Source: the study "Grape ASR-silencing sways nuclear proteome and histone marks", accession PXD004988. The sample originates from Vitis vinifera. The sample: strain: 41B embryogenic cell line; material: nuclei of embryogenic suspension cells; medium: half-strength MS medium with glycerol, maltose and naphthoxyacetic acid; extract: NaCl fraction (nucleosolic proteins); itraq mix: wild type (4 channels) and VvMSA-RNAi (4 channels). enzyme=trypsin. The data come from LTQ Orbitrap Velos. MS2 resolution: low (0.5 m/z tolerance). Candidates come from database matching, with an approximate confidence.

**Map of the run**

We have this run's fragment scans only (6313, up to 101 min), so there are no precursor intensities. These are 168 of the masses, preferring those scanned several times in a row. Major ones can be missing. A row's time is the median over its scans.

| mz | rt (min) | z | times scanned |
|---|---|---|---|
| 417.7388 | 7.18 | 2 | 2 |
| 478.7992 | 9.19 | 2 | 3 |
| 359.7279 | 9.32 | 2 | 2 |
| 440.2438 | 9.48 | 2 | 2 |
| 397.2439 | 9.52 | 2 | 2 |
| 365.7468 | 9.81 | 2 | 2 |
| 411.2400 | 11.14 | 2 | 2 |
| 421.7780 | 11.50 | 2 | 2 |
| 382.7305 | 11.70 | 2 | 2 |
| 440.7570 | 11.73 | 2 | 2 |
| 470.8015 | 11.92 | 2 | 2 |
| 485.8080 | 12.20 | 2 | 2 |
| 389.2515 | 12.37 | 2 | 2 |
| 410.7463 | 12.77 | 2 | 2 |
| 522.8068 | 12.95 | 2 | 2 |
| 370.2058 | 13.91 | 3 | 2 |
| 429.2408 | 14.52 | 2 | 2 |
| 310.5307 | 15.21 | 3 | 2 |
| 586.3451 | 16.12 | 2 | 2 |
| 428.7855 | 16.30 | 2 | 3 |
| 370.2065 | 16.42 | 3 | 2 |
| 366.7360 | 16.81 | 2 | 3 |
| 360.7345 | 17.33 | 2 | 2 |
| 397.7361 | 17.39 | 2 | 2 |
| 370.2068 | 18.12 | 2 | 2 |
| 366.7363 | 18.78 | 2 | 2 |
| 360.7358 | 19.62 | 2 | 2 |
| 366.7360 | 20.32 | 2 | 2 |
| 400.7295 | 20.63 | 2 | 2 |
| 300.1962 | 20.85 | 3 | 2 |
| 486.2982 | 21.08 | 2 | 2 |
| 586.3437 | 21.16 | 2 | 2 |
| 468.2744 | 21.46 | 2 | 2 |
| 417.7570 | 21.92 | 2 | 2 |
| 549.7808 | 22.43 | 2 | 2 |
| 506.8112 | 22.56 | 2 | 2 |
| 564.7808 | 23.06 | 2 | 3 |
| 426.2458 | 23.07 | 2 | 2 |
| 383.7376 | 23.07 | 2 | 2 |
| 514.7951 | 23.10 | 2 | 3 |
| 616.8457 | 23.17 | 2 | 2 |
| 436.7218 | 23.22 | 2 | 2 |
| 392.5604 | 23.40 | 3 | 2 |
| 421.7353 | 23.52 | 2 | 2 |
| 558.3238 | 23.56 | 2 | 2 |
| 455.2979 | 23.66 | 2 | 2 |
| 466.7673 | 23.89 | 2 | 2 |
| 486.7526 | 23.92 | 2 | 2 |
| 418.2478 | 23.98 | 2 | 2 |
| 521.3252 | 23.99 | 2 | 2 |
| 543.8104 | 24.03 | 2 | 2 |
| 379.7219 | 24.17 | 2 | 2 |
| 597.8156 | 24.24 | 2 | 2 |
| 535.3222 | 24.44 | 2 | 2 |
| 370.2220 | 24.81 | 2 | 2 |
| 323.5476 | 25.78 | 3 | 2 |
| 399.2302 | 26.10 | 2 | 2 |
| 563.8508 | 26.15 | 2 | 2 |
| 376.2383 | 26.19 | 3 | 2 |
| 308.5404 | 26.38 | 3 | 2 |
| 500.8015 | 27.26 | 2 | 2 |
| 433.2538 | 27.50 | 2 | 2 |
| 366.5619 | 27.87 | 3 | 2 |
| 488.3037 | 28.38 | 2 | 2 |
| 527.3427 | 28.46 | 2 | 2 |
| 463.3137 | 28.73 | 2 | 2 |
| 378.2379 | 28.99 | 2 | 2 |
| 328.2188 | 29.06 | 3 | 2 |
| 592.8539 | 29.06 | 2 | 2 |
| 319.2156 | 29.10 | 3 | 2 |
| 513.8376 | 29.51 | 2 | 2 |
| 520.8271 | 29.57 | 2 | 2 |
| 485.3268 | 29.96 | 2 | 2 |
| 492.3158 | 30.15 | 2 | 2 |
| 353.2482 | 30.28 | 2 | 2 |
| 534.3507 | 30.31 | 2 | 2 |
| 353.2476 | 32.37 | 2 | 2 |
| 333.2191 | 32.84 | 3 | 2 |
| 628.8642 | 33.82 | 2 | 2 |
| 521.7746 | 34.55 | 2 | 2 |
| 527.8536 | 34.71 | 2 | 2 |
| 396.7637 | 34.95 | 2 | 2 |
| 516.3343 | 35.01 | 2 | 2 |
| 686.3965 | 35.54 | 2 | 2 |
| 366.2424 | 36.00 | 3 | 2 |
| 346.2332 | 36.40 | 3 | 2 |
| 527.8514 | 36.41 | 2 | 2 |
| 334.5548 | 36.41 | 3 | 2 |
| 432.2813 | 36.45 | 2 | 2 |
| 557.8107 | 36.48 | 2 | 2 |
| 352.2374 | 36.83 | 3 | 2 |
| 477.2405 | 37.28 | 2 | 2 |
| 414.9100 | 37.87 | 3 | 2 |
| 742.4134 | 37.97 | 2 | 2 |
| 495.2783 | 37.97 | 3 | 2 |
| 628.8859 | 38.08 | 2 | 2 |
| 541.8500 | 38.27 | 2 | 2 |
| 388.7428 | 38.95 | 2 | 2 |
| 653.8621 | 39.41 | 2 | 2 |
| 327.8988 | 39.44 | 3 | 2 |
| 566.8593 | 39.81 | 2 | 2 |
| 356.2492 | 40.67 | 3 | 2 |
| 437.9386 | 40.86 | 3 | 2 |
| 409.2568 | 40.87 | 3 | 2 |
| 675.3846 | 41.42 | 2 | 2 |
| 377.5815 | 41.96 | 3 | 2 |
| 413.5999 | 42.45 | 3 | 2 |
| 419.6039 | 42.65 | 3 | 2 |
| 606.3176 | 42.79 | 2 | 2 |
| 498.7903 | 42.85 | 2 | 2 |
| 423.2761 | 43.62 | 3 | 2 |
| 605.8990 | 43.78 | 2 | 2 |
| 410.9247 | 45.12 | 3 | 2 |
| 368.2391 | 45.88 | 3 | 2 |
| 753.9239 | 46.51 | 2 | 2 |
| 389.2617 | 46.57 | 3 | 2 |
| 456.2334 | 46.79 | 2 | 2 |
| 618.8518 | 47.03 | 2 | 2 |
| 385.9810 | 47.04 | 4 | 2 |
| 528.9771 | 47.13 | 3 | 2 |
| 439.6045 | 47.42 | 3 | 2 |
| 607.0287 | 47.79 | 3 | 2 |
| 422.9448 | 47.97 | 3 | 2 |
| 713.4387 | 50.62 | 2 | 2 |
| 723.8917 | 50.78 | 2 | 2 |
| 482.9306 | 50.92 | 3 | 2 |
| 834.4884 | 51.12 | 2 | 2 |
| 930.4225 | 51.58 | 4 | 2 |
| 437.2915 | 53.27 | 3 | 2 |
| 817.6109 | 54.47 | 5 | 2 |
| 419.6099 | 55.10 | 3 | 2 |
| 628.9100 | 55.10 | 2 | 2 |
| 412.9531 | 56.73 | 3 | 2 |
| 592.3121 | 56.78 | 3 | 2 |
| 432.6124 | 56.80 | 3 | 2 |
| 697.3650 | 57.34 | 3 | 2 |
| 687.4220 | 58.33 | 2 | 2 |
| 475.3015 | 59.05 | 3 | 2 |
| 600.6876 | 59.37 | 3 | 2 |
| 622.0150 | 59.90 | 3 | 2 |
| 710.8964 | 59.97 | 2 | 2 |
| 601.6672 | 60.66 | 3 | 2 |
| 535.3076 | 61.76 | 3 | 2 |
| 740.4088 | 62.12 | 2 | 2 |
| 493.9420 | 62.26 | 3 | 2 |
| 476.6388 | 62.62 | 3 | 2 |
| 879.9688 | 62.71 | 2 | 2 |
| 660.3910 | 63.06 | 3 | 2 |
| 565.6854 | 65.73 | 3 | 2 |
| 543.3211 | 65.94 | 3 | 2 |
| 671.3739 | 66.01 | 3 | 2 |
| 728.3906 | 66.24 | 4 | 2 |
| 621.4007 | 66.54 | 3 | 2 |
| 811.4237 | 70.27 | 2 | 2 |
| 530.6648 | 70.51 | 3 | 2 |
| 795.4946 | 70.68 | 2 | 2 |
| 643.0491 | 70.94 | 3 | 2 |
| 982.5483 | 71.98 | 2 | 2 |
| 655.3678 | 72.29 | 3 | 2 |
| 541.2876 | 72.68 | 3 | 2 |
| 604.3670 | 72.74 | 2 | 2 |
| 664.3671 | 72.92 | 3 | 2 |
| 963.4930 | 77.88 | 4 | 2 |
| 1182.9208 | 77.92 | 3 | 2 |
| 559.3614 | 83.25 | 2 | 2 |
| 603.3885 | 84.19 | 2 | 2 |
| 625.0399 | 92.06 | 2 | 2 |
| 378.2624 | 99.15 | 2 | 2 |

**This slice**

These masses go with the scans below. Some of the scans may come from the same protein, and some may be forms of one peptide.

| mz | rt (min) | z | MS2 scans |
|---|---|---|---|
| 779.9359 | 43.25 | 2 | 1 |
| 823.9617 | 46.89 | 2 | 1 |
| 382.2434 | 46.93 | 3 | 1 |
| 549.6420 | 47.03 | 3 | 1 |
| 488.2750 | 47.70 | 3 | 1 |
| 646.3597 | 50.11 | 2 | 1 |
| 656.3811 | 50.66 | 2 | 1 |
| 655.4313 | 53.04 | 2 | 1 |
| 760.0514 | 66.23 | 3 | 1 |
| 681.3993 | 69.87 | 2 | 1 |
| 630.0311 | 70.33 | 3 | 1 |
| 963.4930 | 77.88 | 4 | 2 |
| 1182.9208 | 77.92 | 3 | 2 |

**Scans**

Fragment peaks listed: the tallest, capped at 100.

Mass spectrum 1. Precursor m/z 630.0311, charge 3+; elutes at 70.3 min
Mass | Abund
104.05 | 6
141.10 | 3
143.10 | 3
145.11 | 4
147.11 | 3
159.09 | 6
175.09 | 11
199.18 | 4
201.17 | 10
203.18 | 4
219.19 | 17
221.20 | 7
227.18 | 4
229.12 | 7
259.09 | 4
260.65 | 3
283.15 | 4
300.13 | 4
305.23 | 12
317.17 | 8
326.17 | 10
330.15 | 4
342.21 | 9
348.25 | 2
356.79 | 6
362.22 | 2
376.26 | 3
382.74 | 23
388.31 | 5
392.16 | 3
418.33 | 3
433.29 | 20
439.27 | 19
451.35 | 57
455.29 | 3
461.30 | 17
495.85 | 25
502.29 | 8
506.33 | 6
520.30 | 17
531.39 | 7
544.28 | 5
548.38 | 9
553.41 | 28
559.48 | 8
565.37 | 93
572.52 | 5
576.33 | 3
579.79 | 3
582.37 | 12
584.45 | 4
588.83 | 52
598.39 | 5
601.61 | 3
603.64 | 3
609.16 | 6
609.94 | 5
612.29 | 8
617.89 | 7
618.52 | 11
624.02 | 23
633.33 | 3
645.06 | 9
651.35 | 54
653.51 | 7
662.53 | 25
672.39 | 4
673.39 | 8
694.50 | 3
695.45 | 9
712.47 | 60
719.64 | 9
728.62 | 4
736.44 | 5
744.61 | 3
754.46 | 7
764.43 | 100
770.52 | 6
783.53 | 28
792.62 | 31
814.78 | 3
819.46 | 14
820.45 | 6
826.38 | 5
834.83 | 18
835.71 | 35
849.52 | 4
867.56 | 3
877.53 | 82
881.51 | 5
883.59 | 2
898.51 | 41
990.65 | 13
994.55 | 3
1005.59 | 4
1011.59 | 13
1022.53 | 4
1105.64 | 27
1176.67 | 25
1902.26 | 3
Peptide: [iTRAQ8plex]-QSMLLLDAFNK[iTRAQ8plex]
Reliability: 0.99
Source protein: Putative RNA-binding protein Luc7-like 1 (LUC7L, A0A438CS37)
Peak labels:
| m/z | ion |
|---|---|
| 104.05 | Imm-M |
| 283.15 | y2++ |
| 326.17 | b3++ |
| 356.79 | y3++ |
| 382.74 | b4++ |
| 433.29 | b1 |
| 439.27 | b5++ |
| 451.35 | y1 |
| 495.85 | b6++ |
| 502.29 | b2-H2O |
| 506.33 | y6++ |
| 520.30 | b2 |
| 544.28 | b7-H2O++ |
| 548.38 | y2-NH3 |
| 553.41 | b7++ |
| 565.37 | y2 |
| 588.83 | b8++ |
| 624.02 | prec-H2O+++ |
| 633.33 | b3-H2O |
| 651.35 | b3 |
| 653.51 | b9-H2O++ |
| 662.53 | b9++ |
| 694.50 | y3-H2O |
| 695.45 | y3-NH3 |
| 712.47 | y3 |
| 719.64 | b10++ or y10-H2O++ |
| 728.62 | y10++ |
| 736.44 | a4 |
| 764.43 | b4 |
| 783.53 | y4 |
| 877.53 | b5 |
| 881.51 | y5-NH3 |
| 898.51 | y5 |
| 990.65 | b6 |
| 994.55 | y6-NH3 |
| 1011.59 | y6 |
| 1105.64 | b7 |
| 1176.67 | b8 |

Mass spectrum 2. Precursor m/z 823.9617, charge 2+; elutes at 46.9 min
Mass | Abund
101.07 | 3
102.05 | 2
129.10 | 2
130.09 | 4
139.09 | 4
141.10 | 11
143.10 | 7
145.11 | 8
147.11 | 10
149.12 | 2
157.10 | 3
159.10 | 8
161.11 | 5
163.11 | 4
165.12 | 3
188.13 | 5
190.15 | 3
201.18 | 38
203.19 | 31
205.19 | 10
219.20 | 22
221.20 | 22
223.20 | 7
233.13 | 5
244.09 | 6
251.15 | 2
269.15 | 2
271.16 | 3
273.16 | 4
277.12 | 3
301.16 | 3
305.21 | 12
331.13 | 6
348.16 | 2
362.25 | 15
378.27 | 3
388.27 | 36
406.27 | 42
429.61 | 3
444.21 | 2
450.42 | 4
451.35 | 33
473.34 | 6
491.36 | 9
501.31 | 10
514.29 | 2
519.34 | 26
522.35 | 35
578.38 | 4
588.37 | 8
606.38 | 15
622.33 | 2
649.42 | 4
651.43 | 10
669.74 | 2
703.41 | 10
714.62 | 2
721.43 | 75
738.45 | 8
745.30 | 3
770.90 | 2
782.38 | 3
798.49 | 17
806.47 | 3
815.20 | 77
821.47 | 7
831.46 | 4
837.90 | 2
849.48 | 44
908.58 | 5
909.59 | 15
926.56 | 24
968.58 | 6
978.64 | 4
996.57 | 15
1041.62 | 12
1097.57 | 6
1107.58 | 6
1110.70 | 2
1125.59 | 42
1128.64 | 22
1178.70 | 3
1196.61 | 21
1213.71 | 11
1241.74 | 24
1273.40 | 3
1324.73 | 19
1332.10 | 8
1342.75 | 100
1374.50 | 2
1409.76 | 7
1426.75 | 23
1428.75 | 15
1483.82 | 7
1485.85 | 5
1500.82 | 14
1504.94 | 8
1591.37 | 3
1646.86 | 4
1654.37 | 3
Peptide: [iTRAQ8plex]-TLSDQFEAK[iTRAQ8plex]
Reliability: 0.99
Source protein: Ribosomal protein L19 (VitviT2T_006052, A0ABY9BUT0)
Peak labels:
| m/z | ion |
|---|---|
| 378.27 | a1 |
| 406.27 | b1 |
| 451.35 | y1 |
| 491.36 | a2 |
| 501.31 | b2-H2O |
| 519.34 | b2 |
| 522.35 | y2 |
| 578.38 | a3 |
| 588.37 | b3-H2O |
| 606.38 | b3 |
| 651.43 | y3 |
| 703.41 | b4-H2O |
| 721.43 | b4 |
| 798.49 | y4 |
| 815.20 | prec-H2O++ |
| 821.47 | a5 |
| 831.46 | b5-H2O |
| 849.48 | b5 |
| 908.58 | y5-H2O |
| 909.59 | y5-NH3 |
| 926.56 | y5 |
| 968.58 | a6 |
| 978.64 | b6-H2O |
| 996.57 | b6 |
| 1041.62 | y6 |
| 1097.57 | a7 |
| 1107.58 | b7-H2O |
| 1110.70 | y7-H2O |
| 1125.59 | b7 |
| 1128.64 | y7 |
| 1178.70 | b8-H2O |
| 1196.61 | b8 |
| 1241.74 | y8 |

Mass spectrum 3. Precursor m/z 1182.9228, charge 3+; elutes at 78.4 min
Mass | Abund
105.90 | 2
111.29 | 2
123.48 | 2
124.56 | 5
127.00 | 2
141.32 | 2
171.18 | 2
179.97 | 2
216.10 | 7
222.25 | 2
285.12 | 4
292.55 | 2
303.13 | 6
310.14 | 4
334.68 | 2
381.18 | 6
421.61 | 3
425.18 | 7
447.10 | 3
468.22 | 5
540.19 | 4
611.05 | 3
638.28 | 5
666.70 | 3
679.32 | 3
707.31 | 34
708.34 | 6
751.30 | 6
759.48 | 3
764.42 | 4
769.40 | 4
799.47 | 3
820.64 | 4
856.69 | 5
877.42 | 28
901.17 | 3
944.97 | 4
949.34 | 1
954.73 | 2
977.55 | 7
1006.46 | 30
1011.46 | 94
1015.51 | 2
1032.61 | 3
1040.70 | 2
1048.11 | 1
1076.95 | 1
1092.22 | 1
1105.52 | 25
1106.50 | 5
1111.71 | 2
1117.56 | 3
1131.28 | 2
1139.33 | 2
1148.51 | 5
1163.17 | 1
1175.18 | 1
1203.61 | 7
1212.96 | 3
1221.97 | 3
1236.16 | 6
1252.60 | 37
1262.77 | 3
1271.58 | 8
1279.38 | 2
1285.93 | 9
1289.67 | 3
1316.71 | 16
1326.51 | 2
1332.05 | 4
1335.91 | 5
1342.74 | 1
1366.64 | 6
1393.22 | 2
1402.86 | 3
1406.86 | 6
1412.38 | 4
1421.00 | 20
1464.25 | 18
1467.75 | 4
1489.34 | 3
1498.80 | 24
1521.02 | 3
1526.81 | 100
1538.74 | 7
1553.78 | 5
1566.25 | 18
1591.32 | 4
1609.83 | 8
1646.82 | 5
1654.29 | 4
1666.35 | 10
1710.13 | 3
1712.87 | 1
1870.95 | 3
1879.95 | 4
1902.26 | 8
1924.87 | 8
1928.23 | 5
Peptide: SQSLGFSGGRPELPLPPDASSTLFVEGLPANC[Methylthio]TR
Reliability: 0.90
Source protein: RRM domain-containing protein (VIT_16s0098g01370, E0CV86)
Peak labels:
| m/z | ion |
|---|---|
| 216.10 | b2 |
| 285.12 | b3-H2O |
| 303.13 | b3 |
| 425.18 | y3 |
| 679.32 | a7 |
| 707.31 | y6 or b7 |
| 764.42 | b8 |
| 877.42 | y8 |
| 944.97 | b19-H2O++ |
| 977.55 | b10 |
| 1006.46 | y9 |
| 1011.46 | y19++ |
| 1105.52 | y10 |
| 1106.50 | y10 iso1 |
| 1203.61 | b12 |
| 1252.60 | y11 |
| 1285.93 | y24++ |
| 1316.71 | b13 |
| 1335.91 | b26++ |
| 1421.00 | y27++ or b28++ |
| 1464.25 | y28++ |
| 1498.80 | a15 |
| 1526.81 | b15 |
| 1553.78 | y14 |
| 1566.25 | y30++ |
| 1666.35 | y32++ |

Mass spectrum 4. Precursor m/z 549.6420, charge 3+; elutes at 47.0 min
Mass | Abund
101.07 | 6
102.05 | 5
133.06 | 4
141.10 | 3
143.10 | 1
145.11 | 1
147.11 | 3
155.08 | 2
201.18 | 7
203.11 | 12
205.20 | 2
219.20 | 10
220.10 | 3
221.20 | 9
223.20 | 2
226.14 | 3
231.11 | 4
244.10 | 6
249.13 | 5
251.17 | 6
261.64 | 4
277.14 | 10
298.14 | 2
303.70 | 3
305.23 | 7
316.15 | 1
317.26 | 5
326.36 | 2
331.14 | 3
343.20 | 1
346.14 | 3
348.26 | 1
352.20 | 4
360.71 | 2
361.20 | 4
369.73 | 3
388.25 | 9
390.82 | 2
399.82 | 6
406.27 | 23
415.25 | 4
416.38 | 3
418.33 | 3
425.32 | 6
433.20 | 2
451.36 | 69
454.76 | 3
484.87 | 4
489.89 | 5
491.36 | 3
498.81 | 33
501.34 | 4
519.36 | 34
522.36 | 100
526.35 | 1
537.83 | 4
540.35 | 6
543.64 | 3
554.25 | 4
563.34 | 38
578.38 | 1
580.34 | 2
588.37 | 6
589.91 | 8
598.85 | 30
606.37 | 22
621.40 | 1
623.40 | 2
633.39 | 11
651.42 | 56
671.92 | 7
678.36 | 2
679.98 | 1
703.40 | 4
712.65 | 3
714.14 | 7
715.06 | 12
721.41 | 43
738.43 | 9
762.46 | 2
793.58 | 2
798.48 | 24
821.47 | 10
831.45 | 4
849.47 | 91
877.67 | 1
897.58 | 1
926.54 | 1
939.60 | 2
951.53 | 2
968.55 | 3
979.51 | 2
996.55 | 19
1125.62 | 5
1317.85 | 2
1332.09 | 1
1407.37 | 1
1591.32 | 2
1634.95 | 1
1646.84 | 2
Same neutral mass as scan 2, in a different charge state and at about the same time. Shared peaks include scan 2's b5, b6, b7, y1, y2, y3, y4 and y5.
Peptide: [iTRAQ8plex]-TLSDQFEAK[iTRAQ8plex]
Reliability: 0.99
Source protein: Ribosomal protein L19 (VitviT2T_006052, A0ABY9BUT0)
Peak labels:
| m/z | ion |
|---|---|
| 226.14 | y1++ |
| 326.36 | y3++ |
| 352.20 | b4-H2O++ |
| 361.20 | b4++ |
| 399.82 | y4++ |
| 406.27 | b1 |
| 425.32 | b5++ |
| 451.36 | y1 |
| 454.76 | y5-H2O++ |
| 489.89 | b6-H2O++ |
| 491.36 | a2 |
| 498.81 | b6++ |
| 501.34 | b2-H2O |
| 519.36 | b2 |
| 522.36 | y2 |
| 554.25 | b7-H2O++ |
| 563.34 | b7++ |
| 588.37 | b3-H2O |
| 589.91 | b8-H2O++ |
| 598.85 | b8++ |
| 606.37 | b3 |
| 633.39 | y3-H2O |
| 651.42 | y3 |
| 703.40 | b4-H2O |
| 721.41 | b4 |
| 798.48 | y4 |
| 821.47 | a5 |
| 831.45 | b5-H2O |
| 849.47 | b5 |
| 926.54 | y5 |
| 996.55 | b6 |
| 1125.62 | b7 |

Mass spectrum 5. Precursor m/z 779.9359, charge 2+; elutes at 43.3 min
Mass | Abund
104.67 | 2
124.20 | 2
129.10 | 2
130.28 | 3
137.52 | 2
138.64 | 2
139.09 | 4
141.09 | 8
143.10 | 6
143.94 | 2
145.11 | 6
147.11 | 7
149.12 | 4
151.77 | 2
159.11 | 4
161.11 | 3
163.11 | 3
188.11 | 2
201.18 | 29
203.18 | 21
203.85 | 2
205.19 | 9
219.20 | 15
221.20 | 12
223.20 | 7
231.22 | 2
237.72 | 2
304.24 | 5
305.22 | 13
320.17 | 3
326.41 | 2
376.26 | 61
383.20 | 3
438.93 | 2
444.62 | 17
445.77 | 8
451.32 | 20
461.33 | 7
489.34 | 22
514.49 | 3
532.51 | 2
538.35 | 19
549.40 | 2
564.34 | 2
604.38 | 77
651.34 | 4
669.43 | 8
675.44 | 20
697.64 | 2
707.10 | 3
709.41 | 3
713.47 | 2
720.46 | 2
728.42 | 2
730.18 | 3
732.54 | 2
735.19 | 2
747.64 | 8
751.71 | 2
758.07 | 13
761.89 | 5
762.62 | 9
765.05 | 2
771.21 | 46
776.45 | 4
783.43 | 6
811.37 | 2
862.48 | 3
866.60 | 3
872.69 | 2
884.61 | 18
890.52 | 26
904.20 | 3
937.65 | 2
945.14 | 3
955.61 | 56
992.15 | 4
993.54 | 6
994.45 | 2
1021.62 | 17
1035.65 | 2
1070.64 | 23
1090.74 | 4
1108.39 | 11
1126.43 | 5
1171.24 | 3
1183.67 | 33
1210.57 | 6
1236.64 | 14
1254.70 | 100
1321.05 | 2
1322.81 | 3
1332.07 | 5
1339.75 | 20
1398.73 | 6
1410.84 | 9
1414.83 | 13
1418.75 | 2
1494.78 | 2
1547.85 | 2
Peptide: [iTRAQ8plex]-ALDATNMSK[iTRAQ8plex]
Reliability: 0.99
Source protein: Uncharacterized protein (VitviT2T_023596, A0ABY9DGC1)
Peak labels:
| m/z | ion |
|---|---|
| 376.26 | b1 |
| 451.32 | y1 |
| 461.33 | a2 |
| 489.34 | b2 |
| 538.35 | y2 |
| 604.38 | b3 |
| 651.34 | y3-H2O |
| 669.43 | y3 |
| 675.44 | b4 |
| 771.21 | prec-H2O++ |
| 776.45 | b5 |
| 783.43 | y4 |
| 862.48 | a6 |
| 866.60 | y5-H2O |
| 884.61 | y5 |
| 890.52 | b6 |
| 937.65 | y6-H2O |
| 955.61 | y6 |
| 993.54 | a7 |
| 1021.62 | b7 |
| 1070.64 | y7 |
| 1183.67 | y8 |

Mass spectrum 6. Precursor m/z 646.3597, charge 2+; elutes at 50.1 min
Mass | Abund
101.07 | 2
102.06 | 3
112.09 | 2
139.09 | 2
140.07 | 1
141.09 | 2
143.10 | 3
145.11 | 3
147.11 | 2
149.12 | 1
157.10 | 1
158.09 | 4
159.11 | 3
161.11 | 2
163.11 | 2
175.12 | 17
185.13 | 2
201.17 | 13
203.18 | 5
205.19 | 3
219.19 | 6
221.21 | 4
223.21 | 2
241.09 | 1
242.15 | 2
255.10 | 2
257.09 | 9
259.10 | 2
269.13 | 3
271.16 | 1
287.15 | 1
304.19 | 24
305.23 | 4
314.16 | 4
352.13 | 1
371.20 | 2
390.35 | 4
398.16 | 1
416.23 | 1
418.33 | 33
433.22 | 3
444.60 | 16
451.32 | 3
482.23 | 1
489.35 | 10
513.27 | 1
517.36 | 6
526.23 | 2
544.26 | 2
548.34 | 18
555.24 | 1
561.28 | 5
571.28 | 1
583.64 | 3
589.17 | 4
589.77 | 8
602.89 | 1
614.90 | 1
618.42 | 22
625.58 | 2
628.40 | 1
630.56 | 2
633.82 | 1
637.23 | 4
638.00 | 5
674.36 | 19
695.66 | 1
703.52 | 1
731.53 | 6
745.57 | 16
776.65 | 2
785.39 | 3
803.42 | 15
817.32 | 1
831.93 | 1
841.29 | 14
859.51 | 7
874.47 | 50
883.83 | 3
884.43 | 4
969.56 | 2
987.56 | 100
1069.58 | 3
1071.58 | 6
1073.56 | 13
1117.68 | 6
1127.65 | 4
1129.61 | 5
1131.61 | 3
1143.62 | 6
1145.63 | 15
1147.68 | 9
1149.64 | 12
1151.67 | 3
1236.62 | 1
Peptide: [iTRAQ8plex]-LAELQEER
Reliability: 0.99
Source protein: Putative RNA-binding protein Luc7-like 1 (LUC7L, A0A438CS37)
Peak labels:
| m/z | ion |
|---|---|
| 158.09 | y1-NH3 |
| 175.12 | y1 |
| 304.19 | y2 |
| 390.35 | a1 |
| 418.33 | b1 |
| 433.22 | y3 |
| 489.35 | b2 |
| 544.26 | y4-NH3 |
| 561.28 | y4 |
| 618.42 | b3 |
| 674.36 | y5 |
| 731.53 | b4 |
| 785.39 | y6-H2O |
| 803.42 | y6 |
| 859.51 | b5 |
| 874.47 | y7 |
| 1117.68 | b7 |

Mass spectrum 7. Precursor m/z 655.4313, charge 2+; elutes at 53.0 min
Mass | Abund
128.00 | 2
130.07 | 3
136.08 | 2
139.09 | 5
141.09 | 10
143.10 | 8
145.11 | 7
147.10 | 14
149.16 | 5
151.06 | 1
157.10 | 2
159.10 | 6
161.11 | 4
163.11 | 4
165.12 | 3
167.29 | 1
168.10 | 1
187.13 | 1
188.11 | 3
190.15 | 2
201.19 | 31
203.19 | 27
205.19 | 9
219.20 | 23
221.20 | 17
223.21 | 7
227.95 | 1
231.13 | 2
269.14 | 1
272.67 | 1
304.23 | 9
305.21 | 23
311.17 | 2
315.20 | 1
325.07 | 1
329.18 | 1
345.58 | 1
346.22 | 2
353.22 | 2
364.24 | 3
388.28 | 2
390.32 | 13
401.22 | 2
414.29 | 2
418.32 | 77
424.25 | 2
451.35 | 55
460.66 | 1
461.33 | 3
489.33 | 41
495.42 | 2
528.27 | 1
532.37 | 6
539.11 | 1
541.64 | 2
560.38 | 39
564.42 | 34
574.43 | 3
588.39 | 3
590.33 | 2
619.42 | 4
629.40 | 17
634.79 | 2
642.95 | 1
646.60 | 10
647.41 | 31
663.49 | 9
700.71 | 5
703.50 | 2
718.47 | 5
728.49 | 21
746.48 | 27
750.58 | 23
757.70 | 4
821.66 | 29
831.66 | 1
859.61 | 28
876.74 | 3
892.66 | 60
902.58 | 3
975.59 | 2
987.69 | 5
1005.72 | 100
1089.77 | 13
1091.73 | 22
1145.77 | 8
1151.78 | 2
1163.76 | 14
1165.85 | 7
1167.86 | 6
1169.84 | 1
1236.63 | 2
Peptide: [iTRAQ8plex]-LAASVLK[iTRAQ8plex]
Reliability: 0.98
Source protein: Ribosomal protein L19 (VitviT2T_006052, A0ABY9BUT0)
Peak labels:
| m/z | ion |
|---|---|
| 390.32 | a1 |
| 418.32 | b1 |
| 451.35 | y1 |
| 461.33 | a2 |
| 489.33 | b2 |
| 532.37 | a3 |
| 560.38 | b3 |
| 564.42 | y2 |
| 619.42 | a4 |
| 629.40 | b4-H2O |
| 646.60 | prec-H2O++ |
| 647.41 | b4 |
| 663.49 | y3 |
| 718.47 | a5 |
| 728.49 | b5-H2O |
| 746.48 | b5 |
| 750.58 | y4 |
| 821.66 | y5 |
| 859.61 | b6 |
| 892.66 | y6 |

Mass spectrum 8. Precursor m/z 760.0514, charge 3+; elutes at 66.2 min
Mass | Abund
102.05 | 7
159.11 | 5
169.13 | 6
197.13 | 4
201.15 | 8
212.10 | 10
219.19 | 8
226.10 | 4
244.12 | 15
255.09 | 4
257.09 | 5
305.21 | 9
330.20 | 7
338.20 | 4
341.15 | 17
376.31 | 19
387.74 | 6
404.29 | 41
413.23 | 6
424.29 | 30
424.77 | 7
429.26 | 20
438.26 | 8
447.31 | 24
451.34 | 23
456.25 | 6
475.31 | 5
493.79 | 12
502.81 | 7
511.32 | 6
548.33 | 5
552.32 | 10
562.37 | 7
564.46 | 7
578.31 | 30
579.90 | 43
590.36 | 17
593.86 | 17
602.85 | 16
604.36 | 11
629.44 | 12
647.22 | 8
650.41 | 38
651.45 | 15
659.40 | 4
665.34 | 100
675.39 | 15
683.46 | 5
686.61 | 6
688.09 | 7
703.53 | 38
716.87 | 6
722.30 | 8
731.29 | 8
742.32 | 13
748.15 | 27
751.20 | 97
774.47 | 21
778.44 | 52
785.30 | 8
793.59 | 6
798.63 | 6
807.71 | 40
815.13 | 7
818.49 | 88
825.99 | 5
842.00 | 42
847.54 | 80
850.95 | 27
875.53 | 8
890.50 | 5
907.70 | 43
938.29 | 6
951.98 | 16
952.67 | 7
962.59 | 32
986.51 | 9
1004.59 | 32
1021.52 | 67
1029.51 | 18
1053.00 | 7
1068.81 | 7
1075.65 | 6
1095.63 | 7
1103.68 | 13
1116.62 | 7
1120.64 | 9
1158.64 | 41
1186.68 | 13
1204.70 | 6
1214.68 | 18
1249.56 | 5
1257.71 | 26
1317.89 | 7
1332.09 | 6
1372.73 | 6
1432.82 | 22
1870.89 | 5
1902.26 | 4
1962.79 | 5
Peptide: [iTRAQ8plex]-VWLDPNEVNEISMANSR
Reliability: 0.99
Source protein: Ribosomal protein L19 (VitviT2T_006052, A0ABY9BUT0)
Peak labels:
| m/z | ion |
|---|---|
| 159.11 | Imm-W |
| 244.12 | y2-H2O |
| 376.31 | y3 or a1 |
| 404.29 | b1 |
| 429.26 | y4-H2O |
| 447.31 | y4 |
| 511.32 | y9++ |
| 562.37 | a2 |
| 578.31 | y5 |
| 579.90 | b7++ |
| 590.36 | b2 |
| 629.44 | b8++ |
| 665.34 | y6 |
| 675.39 | a3 |
| 686.61 | b9++ |
| 703.53 | b3 |
| 731.29 | y13++ |
| 751.20 | b10++ |
| 778.44 | y7 |
| 798.63 | b11-H2O++ |
| 807.71 | b11++ |
| 818.49 | b4 |
| 842.00 | b12-H2O++ |
| 850.95 | b12++ |
| 890.50 | y8-NH3 |
| 907.70 | b13-H2O++ |
| 951.98 | b14++ |
| 1021.52 | y9 |
| 1029.51 | b6 |
| 1120.64 | y10 |
| 1158.64 | b7 |
| 1249.56 | y11 |
| 1257.71 | b8 |

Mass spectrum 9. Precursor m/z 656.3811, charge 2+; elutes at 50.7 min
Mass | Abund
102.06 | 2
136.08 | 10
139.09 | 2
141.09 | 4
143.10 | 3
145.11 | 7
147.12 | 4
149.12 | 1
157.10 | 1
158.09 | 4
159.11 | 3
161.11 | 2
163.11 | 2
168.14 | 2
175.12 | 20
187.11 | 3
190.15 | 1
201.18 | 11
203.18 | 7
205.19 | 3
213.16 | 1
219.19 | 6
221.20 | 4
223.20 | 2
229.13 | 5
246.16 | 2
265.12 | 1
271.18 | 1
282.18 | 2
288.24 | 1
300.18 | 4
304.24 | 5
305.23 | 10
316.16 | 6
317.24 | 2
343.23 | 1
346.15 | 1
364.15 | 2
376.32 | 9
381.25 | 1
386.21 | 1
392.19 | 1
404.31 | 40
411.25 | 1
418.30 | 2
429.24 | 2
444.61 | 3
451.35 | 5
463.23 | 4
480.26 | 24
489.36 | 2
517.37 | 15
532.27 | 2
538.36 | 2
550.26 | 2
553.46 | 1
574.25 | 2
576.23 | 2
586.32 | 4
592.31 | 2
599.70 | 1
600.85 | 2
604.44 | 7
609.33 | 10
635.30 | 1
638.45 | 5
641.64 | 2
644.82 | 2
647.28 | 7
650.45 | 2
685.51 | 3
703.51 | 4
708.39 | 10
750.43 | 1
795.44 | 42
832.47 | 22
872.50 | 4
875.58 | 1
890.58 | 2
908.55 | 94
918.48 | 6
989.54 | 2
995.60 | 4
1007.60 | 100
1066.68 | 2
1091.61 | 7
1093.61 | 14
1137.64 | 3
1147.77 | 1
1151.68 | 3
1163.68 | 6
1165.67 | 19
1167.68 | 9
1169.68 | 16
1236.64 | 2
Peptide: [iTRAQ8plex]-VISVEYAAR
Reliability: 0.99
Source protein: Uncharacterized protein (VitviT2T_023596, A0ABY9DGC1)
Peak labels:
| m/z | ion |
|---|---|
| 136.08 | Imm-Y |
| 158.09 | y1-NH3 |
| 175.12 | y1 |
| 229.13 | y2-NH3 |
| 246.16 | y2 |
| 300.18 | y3-NH3 |
| 305.23 | y5++ |
| 317.24 | y3 |
| 376.32 | a1 |
| 404.31 | b1 |
| 463.23 | y4-NH3 |
| 480.26 | y4 |
| 517.37 | b2 |
| 586.32 | b3-H2O |
| 592.31 | y5-NH3 |
| 604.44 | b3 |
| 609.33 | y5 |
| 685.51 | b4-H2O |
| 703.51 | b4 |
| 708.39 | y6 |
| 795.44 | y7 |
| 832.47 | b5 |
| 908.55 | y8 |
| 995.60 | b6 |
| 1137.64 | b8 |

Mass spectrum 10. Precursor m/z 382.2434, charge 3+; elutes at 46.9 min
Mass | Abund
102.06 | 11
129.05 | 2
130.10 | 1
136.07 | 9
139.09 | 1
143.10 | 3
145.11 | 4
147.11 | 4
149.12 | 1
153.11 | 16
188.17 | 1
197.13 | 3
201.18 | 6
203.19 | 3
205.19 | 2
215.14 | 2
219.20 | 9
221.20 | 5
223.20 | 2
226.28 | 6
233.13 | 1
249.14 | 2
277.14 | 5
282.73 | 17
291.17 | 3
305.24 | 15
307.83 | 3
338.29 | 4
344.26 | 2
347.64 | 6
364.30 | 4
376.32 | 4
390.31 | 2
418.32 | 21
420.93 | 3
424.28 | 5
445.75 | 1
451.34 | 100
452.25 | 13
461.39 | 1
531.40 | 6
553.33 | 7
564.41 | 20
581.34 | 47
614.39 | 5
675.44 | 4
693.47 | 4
Peptide: no confident match

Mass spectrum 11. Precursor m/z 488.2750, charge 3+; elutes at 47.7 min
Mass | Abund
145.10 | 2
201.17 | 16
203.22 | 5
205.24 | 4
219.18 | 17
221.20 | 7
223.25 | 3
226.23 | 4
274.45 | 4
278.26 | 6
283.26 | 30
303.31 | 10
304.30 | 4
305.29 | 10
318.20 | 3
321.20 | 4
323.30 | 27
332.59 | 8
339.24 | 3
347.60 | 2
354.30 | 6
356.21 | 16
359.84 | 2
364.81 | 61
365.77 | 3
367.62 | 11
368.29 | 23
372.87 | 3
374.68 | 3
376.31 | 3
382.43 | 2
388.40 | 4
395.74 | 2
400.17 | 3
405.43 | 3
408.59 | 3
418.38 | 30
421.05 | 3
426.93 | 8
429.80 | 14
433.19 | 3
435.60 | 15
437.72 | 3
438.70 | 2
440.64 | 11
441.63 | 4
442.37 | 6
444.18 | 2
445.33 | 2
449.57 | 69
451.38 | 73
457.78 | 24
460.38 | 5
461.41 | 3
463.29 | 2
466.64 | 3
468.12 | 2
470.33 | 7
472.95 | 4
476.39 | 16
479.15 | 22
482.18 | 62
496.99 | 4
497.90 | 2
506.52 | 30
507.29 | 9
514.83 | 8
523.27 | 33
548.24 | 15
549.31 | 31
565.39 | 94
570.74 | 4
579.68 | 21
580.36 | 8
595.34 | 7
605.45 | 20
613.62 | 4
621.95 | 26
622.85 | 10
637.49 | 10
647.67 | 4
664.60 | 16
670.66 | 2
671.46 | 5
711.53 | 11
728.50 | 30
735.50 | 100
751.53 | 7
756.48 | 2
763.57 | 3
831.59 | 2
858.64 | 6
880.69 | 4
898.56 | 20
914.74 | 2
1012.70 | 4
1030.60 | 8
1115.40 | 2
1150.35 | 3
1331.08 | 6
Peptide: [iTRAQ8plex]-IMN[Deamidated]AYNK[iTRAQ8plex]
Reliability: 0.99
Source protein: HMG box domain-containing protein (VitviT2T_012431, A0ABY9CEH2)
Peak labels:
| m/z | ion |
|---|---|
| 226.23 | y1++ |
| 283.26 | y2++ |
| 364.81 | y3++ |
| 368.29 | b4++ |
| 418.38 | b1 |
| 449.57 | b5++ |
| 451.38 | y1 |
| 457.78 | y5++ |
| 482.18 | prec-H2O+++ |
| 523.27 | y6++ |
| 549.31 | b2 |
| 565.39 | y2 |
| 711.53 | y3-NH3 |
| 728.50 | y3 |
| 735.50 | b4 |
| 898.56 | b5 |
| 1012.70 | b6 |

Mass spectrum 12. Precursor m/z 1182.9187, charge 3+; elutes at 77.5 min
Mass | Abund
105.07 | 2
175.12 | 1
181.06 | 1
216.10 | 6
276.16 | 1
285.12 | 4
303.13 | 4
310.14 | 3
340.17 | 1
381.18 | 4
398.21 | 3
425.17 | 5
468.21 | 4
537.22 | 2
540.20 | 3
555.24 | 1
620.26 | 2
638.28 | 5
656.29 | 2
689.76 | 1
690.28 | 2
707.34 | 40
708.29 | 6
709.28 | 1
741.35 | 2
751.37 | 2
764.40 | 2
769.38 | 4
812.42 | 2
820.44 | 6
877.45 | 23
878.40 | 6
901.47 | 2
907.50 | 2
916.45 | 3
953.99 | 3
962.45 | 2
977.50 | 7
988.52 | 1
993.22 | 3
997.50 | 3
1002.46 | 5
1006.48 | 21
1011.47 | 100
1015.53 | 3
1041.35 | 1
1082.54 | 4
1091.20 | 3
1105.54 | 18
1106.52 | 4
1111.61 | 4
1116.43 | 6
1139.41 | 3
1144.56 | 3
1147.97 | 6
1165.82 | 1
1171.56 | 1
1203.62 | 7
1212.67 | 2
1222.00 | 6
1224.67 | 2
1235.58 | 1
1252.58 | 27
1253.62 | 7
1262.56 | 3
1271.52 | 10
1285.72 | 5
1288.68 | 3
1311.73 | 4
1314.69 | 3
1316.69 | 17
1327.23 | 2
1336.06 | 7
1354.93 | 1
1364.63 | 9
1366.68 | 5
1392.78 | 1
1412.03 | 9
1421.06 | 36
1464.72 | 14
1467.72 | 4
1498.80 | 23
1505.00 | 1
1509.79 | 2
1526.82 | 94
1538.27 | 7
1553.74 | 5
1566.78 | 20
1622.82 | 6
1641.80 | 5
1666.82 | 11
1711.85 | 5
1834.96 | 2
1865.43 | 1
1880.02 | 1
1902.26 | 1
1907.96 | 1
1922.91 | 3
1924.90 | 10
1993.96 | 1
Same precursor as scan 3. Recurring here: scan 3's y9, y10, y11, y14, y19++, y24++, y28++ and y32++.
Peptide: SQSLGFSGGRPELPLPPDASSTLFVEGLPANC[Methylthio]TR
Reliability: 0.99
Source protein: RRM domain-containing protein (VIT_16s0098g01370, E0CV86)
Peak labels:
| m/z | ion |
|---|---|
| 175.12 | y1 |
| 216.10 | b2 |
| 276.16 | y2 |
| 285.12 | b3-H2O |
| 303.13 | b3 |
| 398.21 | b4-H2O |
| 425.17 | y3 |
| 620.26 | b6 |
| 707.34 | y6 or b7 |
| 764.40 | b8 |
| 812.42 | b16++ |
| 820.44 | y7 |
| 877.45 | y8 |
| 878.40 | y8 iso1 |
| 977.50 | b10 |
| 997.50 | b20++ |
| 1006.48 | y9 |
| 1011.47 | y19++ |
| 1105.54 | y10 |
| 1106.52 | y10 iso1 |
| 1203.62 | b12 |
| 1212.67 | b24-H2O++ |
| 1252.58 | y11 |
| 1253.62 | y11 iso1 |
| 1271.52 | b25++ |
| 1285.72 | y24++ |
| 1288.68 | a13 |
| 1316.69 | b13 |
| 1364.63 | b27++ |
| 1421.06 | y27++ or b28++ |
| 1464.72 | y28++ |
| 1498.80 | a15 |
| 1509.79 | b15-NH3 |
| 1526.82 | b15 |
| 1553.74 | y14 |
| 1666.82 | y32++ |
| 1711.85 | y16 |
| 1993.96 | b20 |

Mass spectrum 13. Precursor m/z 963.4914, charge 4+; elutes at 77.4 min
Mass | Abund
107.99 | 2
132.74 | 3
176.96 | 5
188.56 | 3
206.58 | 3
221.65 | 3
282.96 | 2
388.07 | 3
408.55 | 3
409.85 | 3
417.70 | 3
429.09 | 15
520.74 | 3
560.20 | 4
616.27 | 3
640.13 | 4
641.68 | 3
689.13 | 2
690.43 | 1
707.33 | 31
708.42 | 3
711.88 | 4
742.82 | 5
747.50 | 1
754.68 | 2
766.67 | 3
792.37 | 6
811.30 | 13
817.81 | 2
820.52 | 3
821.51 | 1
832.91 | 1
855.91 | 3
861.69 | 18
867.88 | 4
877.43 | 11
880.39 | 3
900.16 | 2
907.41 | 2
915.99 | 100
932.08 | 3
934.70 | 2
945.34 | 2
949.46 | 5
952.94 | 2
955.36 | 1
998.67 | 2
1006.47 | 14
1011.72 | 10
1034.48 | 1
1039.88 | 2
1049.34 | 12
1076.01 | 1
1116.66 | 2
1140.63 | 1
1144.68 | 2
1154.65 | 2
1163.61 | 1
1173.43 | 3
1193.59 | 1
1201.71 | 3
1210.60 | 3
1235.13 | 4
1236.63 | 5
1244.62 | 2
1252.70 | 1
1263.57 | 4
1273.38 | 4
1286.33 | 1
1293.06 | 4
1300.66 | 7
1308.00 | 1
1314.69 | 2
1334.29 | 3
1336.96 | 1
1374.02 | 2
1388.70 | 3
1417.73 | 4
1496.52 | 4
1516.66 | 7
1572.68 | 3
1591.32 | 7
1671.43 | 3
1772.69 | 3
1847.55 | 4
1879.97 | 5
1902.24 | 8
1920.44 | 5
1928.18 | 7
Relative to scan 12, the neutral mass is about 304.20 Da heavier. The peaks in common include that scan's y7, y8 and y9.
Peptide: [iTRAQ8plex]-SQSLGFSGGRPELPLPPDASSTLFVEGLPANC[Methylthio]TR
Reliability: 0.90
Source protein: RRM domain-containing protein (VIT_16s0098g01370, E0CV86)
Peak labels:
| m/z | ion |
|---|---|
| 707.33 | y6 |
| 708.42 | y6 iso1 |
| 811.30 | b13++ |
| 820.52 | y7 |
| 821.51 | y7 iso1 |
| 877.43 | y8 |
| 915.99 | b15++ |
| 1006.47 | y9 |
| 1374.02 | b24++ |
| 1928.18 | b16 |

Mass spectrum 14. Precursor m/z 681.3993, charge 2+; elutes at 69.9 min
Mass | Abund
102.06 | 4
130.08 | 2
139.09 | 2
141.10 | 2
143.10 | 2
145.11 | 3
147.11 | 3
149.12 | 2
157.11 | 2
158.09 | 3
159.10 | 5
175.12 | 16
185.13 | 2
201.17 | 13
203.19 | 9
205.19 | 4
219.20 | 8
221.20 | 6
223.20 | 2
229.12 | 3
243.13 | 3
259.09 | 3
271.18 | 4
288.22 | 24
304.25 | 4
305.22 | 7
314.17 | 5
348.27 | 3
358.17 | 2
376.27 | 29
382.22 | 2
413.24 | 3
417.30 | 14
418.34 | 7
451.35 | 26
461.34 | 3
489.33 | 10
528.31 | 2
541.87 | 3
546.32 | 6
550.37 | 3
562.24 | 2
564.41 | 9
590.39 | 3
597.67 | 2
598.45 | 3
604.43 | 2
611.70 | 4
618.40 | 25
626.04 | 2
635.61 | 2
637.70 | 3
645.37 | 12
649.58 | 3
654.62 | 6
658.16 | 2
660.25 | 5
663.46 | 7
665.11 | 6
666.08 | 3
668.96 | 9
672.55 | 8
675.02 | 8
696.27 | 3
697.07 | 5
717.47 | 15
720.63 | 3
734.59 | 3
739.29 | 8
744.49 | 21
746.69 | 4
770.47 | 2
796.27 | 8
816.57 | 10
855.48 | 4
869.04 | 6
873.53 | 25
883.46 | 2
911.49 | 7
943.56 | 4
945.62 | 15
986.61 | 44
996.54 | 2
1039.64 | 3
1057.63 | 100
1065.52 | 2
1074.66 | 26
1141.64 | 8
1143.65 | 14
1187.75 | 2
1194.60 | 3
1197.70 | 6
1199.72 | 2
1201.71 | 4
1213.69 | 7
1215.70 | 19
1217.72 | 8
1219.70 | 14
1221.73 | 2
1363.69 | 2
Peptide: [iTRAQ8plex]-ALEVVEELR
Reliability: 0.99
Source protein: Putative RNA-binding protein Luc7-like 1 (LUC7L, A0A438CS37)
Peak labels:
| m/z | ion |
|---|---|
| 157.11 | y1-H2O |
| 158.09 | y1-NH3 |
| 175.12 | y1 |
| 271.18 | y2-NH3 |
| 288.22 | y2 |
| 348.27 | a1 |
| 376.27 | b1 |
| 417.30 | y3 |
| 461.34 | a2 |
| 489.33 | b2 |
| 528.31 | y4-H2O |
| 546.32 | y4 |
| 590.39 | a3 |
| 618.40 | b3 |
| 645.37 | y5 |
| 672.55 | prec-H2O++ |
| 717.47 | b4 |
| 744.49 | y6 |
| 816.57 | b5 |
| 855.48 | y7-H2O |
| 873.53 | y7 |
| 945.62 | b6 |
| 986.61 | y8 |
| 1057.63 | b7-NH3 |
| 1074.66 | b7 |
| 1187.75 | b8 |

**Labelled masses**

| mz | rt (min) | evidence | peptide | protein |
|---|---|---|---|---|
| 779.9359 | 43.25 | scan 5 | [iTRAQ8plex]-ALDATNMSK[iTRAQ8plex] | Uncharacterized protein (A0ABY9DGC1) |
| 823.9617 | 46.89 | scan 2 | [iTRAQ8plex]-TLSDQFEAK[iTRAQ8plex] | Ribosomal protein L19 (A0ABY9BUT0) |
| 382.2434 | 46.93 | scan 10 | unassigned | - |
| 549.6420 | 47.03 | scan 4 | [iTRAQ8plex]-TLSDQFEAK[iTRAQ8plex] | Ribosomal protein L19 (A0ABY9BUT0) |
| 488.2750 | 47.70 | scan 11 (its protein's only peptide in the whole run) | [iTRAQ8plex]-IMN[Deamidated]AYNK[iTRAQ8plex] | HMG box domain-containing protein (A0ABY9CEH2) (rests on one peptide) |
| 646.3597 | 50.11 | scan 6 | [iTRAQ8plex]-LAELQEER | LUC7L |
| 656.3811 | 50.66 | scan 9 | [iTRAQ8plex]-VISVEYAAR | Uncharacterized protein (A0ABY9DGC1) |
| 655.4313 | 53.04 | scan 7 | [iTRAQ8plex]-LAASVLK[iTRAQ8plex] | Ribosomal protein L19 (A0ABY9BUT0) |
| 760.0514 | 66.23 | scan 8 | [iTRAQ8plex]-VWLDPNEVNEISMANSR | Ribosomal protein L19 (A0ABY9BUT0) |
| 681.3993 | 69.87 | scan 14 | [iTRAQ8plex]-ALEVVEELR | LUC7L |
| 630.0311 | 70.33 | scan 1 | [iTRAQ8plex]-QSMLLLDAFNK[iTRAQ8plex] | LUC7L |
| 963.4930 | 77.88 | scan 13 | [iTRAQ8plex]-SQSLGFSGGRPELPLPPDASSTLFVEGLPANC[Methylthio]TR | RRM domain-containing protein (E0CV86) |
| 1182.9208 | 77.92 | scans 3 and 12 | SQSLGFSGGRPELPLPPDASSTLFVEGLPANC[Methylthio]TR | RRM domain-containing protein (E0CV86) |

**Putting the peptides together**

- Scans 1, 6 and 14: 3 peptides of Putative RNA-binding protein Luc7-like 1 (LUC7L, A0A438CS37). These scans cover residues 145-153, 160-170 and 310-317 of its 491 residues.
- Scans 2, 4, 7 and 8: 3 peptides of Ribosomal protein L19 (VitviT2T_006052, A0ABY9BUT0). These scans cover residues 10-16, 22-38 and 154-162 of its 206 residues.
- Scans 5 and 9: 2 peptides of Uncharacterized protein (VitviT2T_023596, A0ABY9DGC1). These scans cover residues 446-454 and 459-467 of its 553 residues.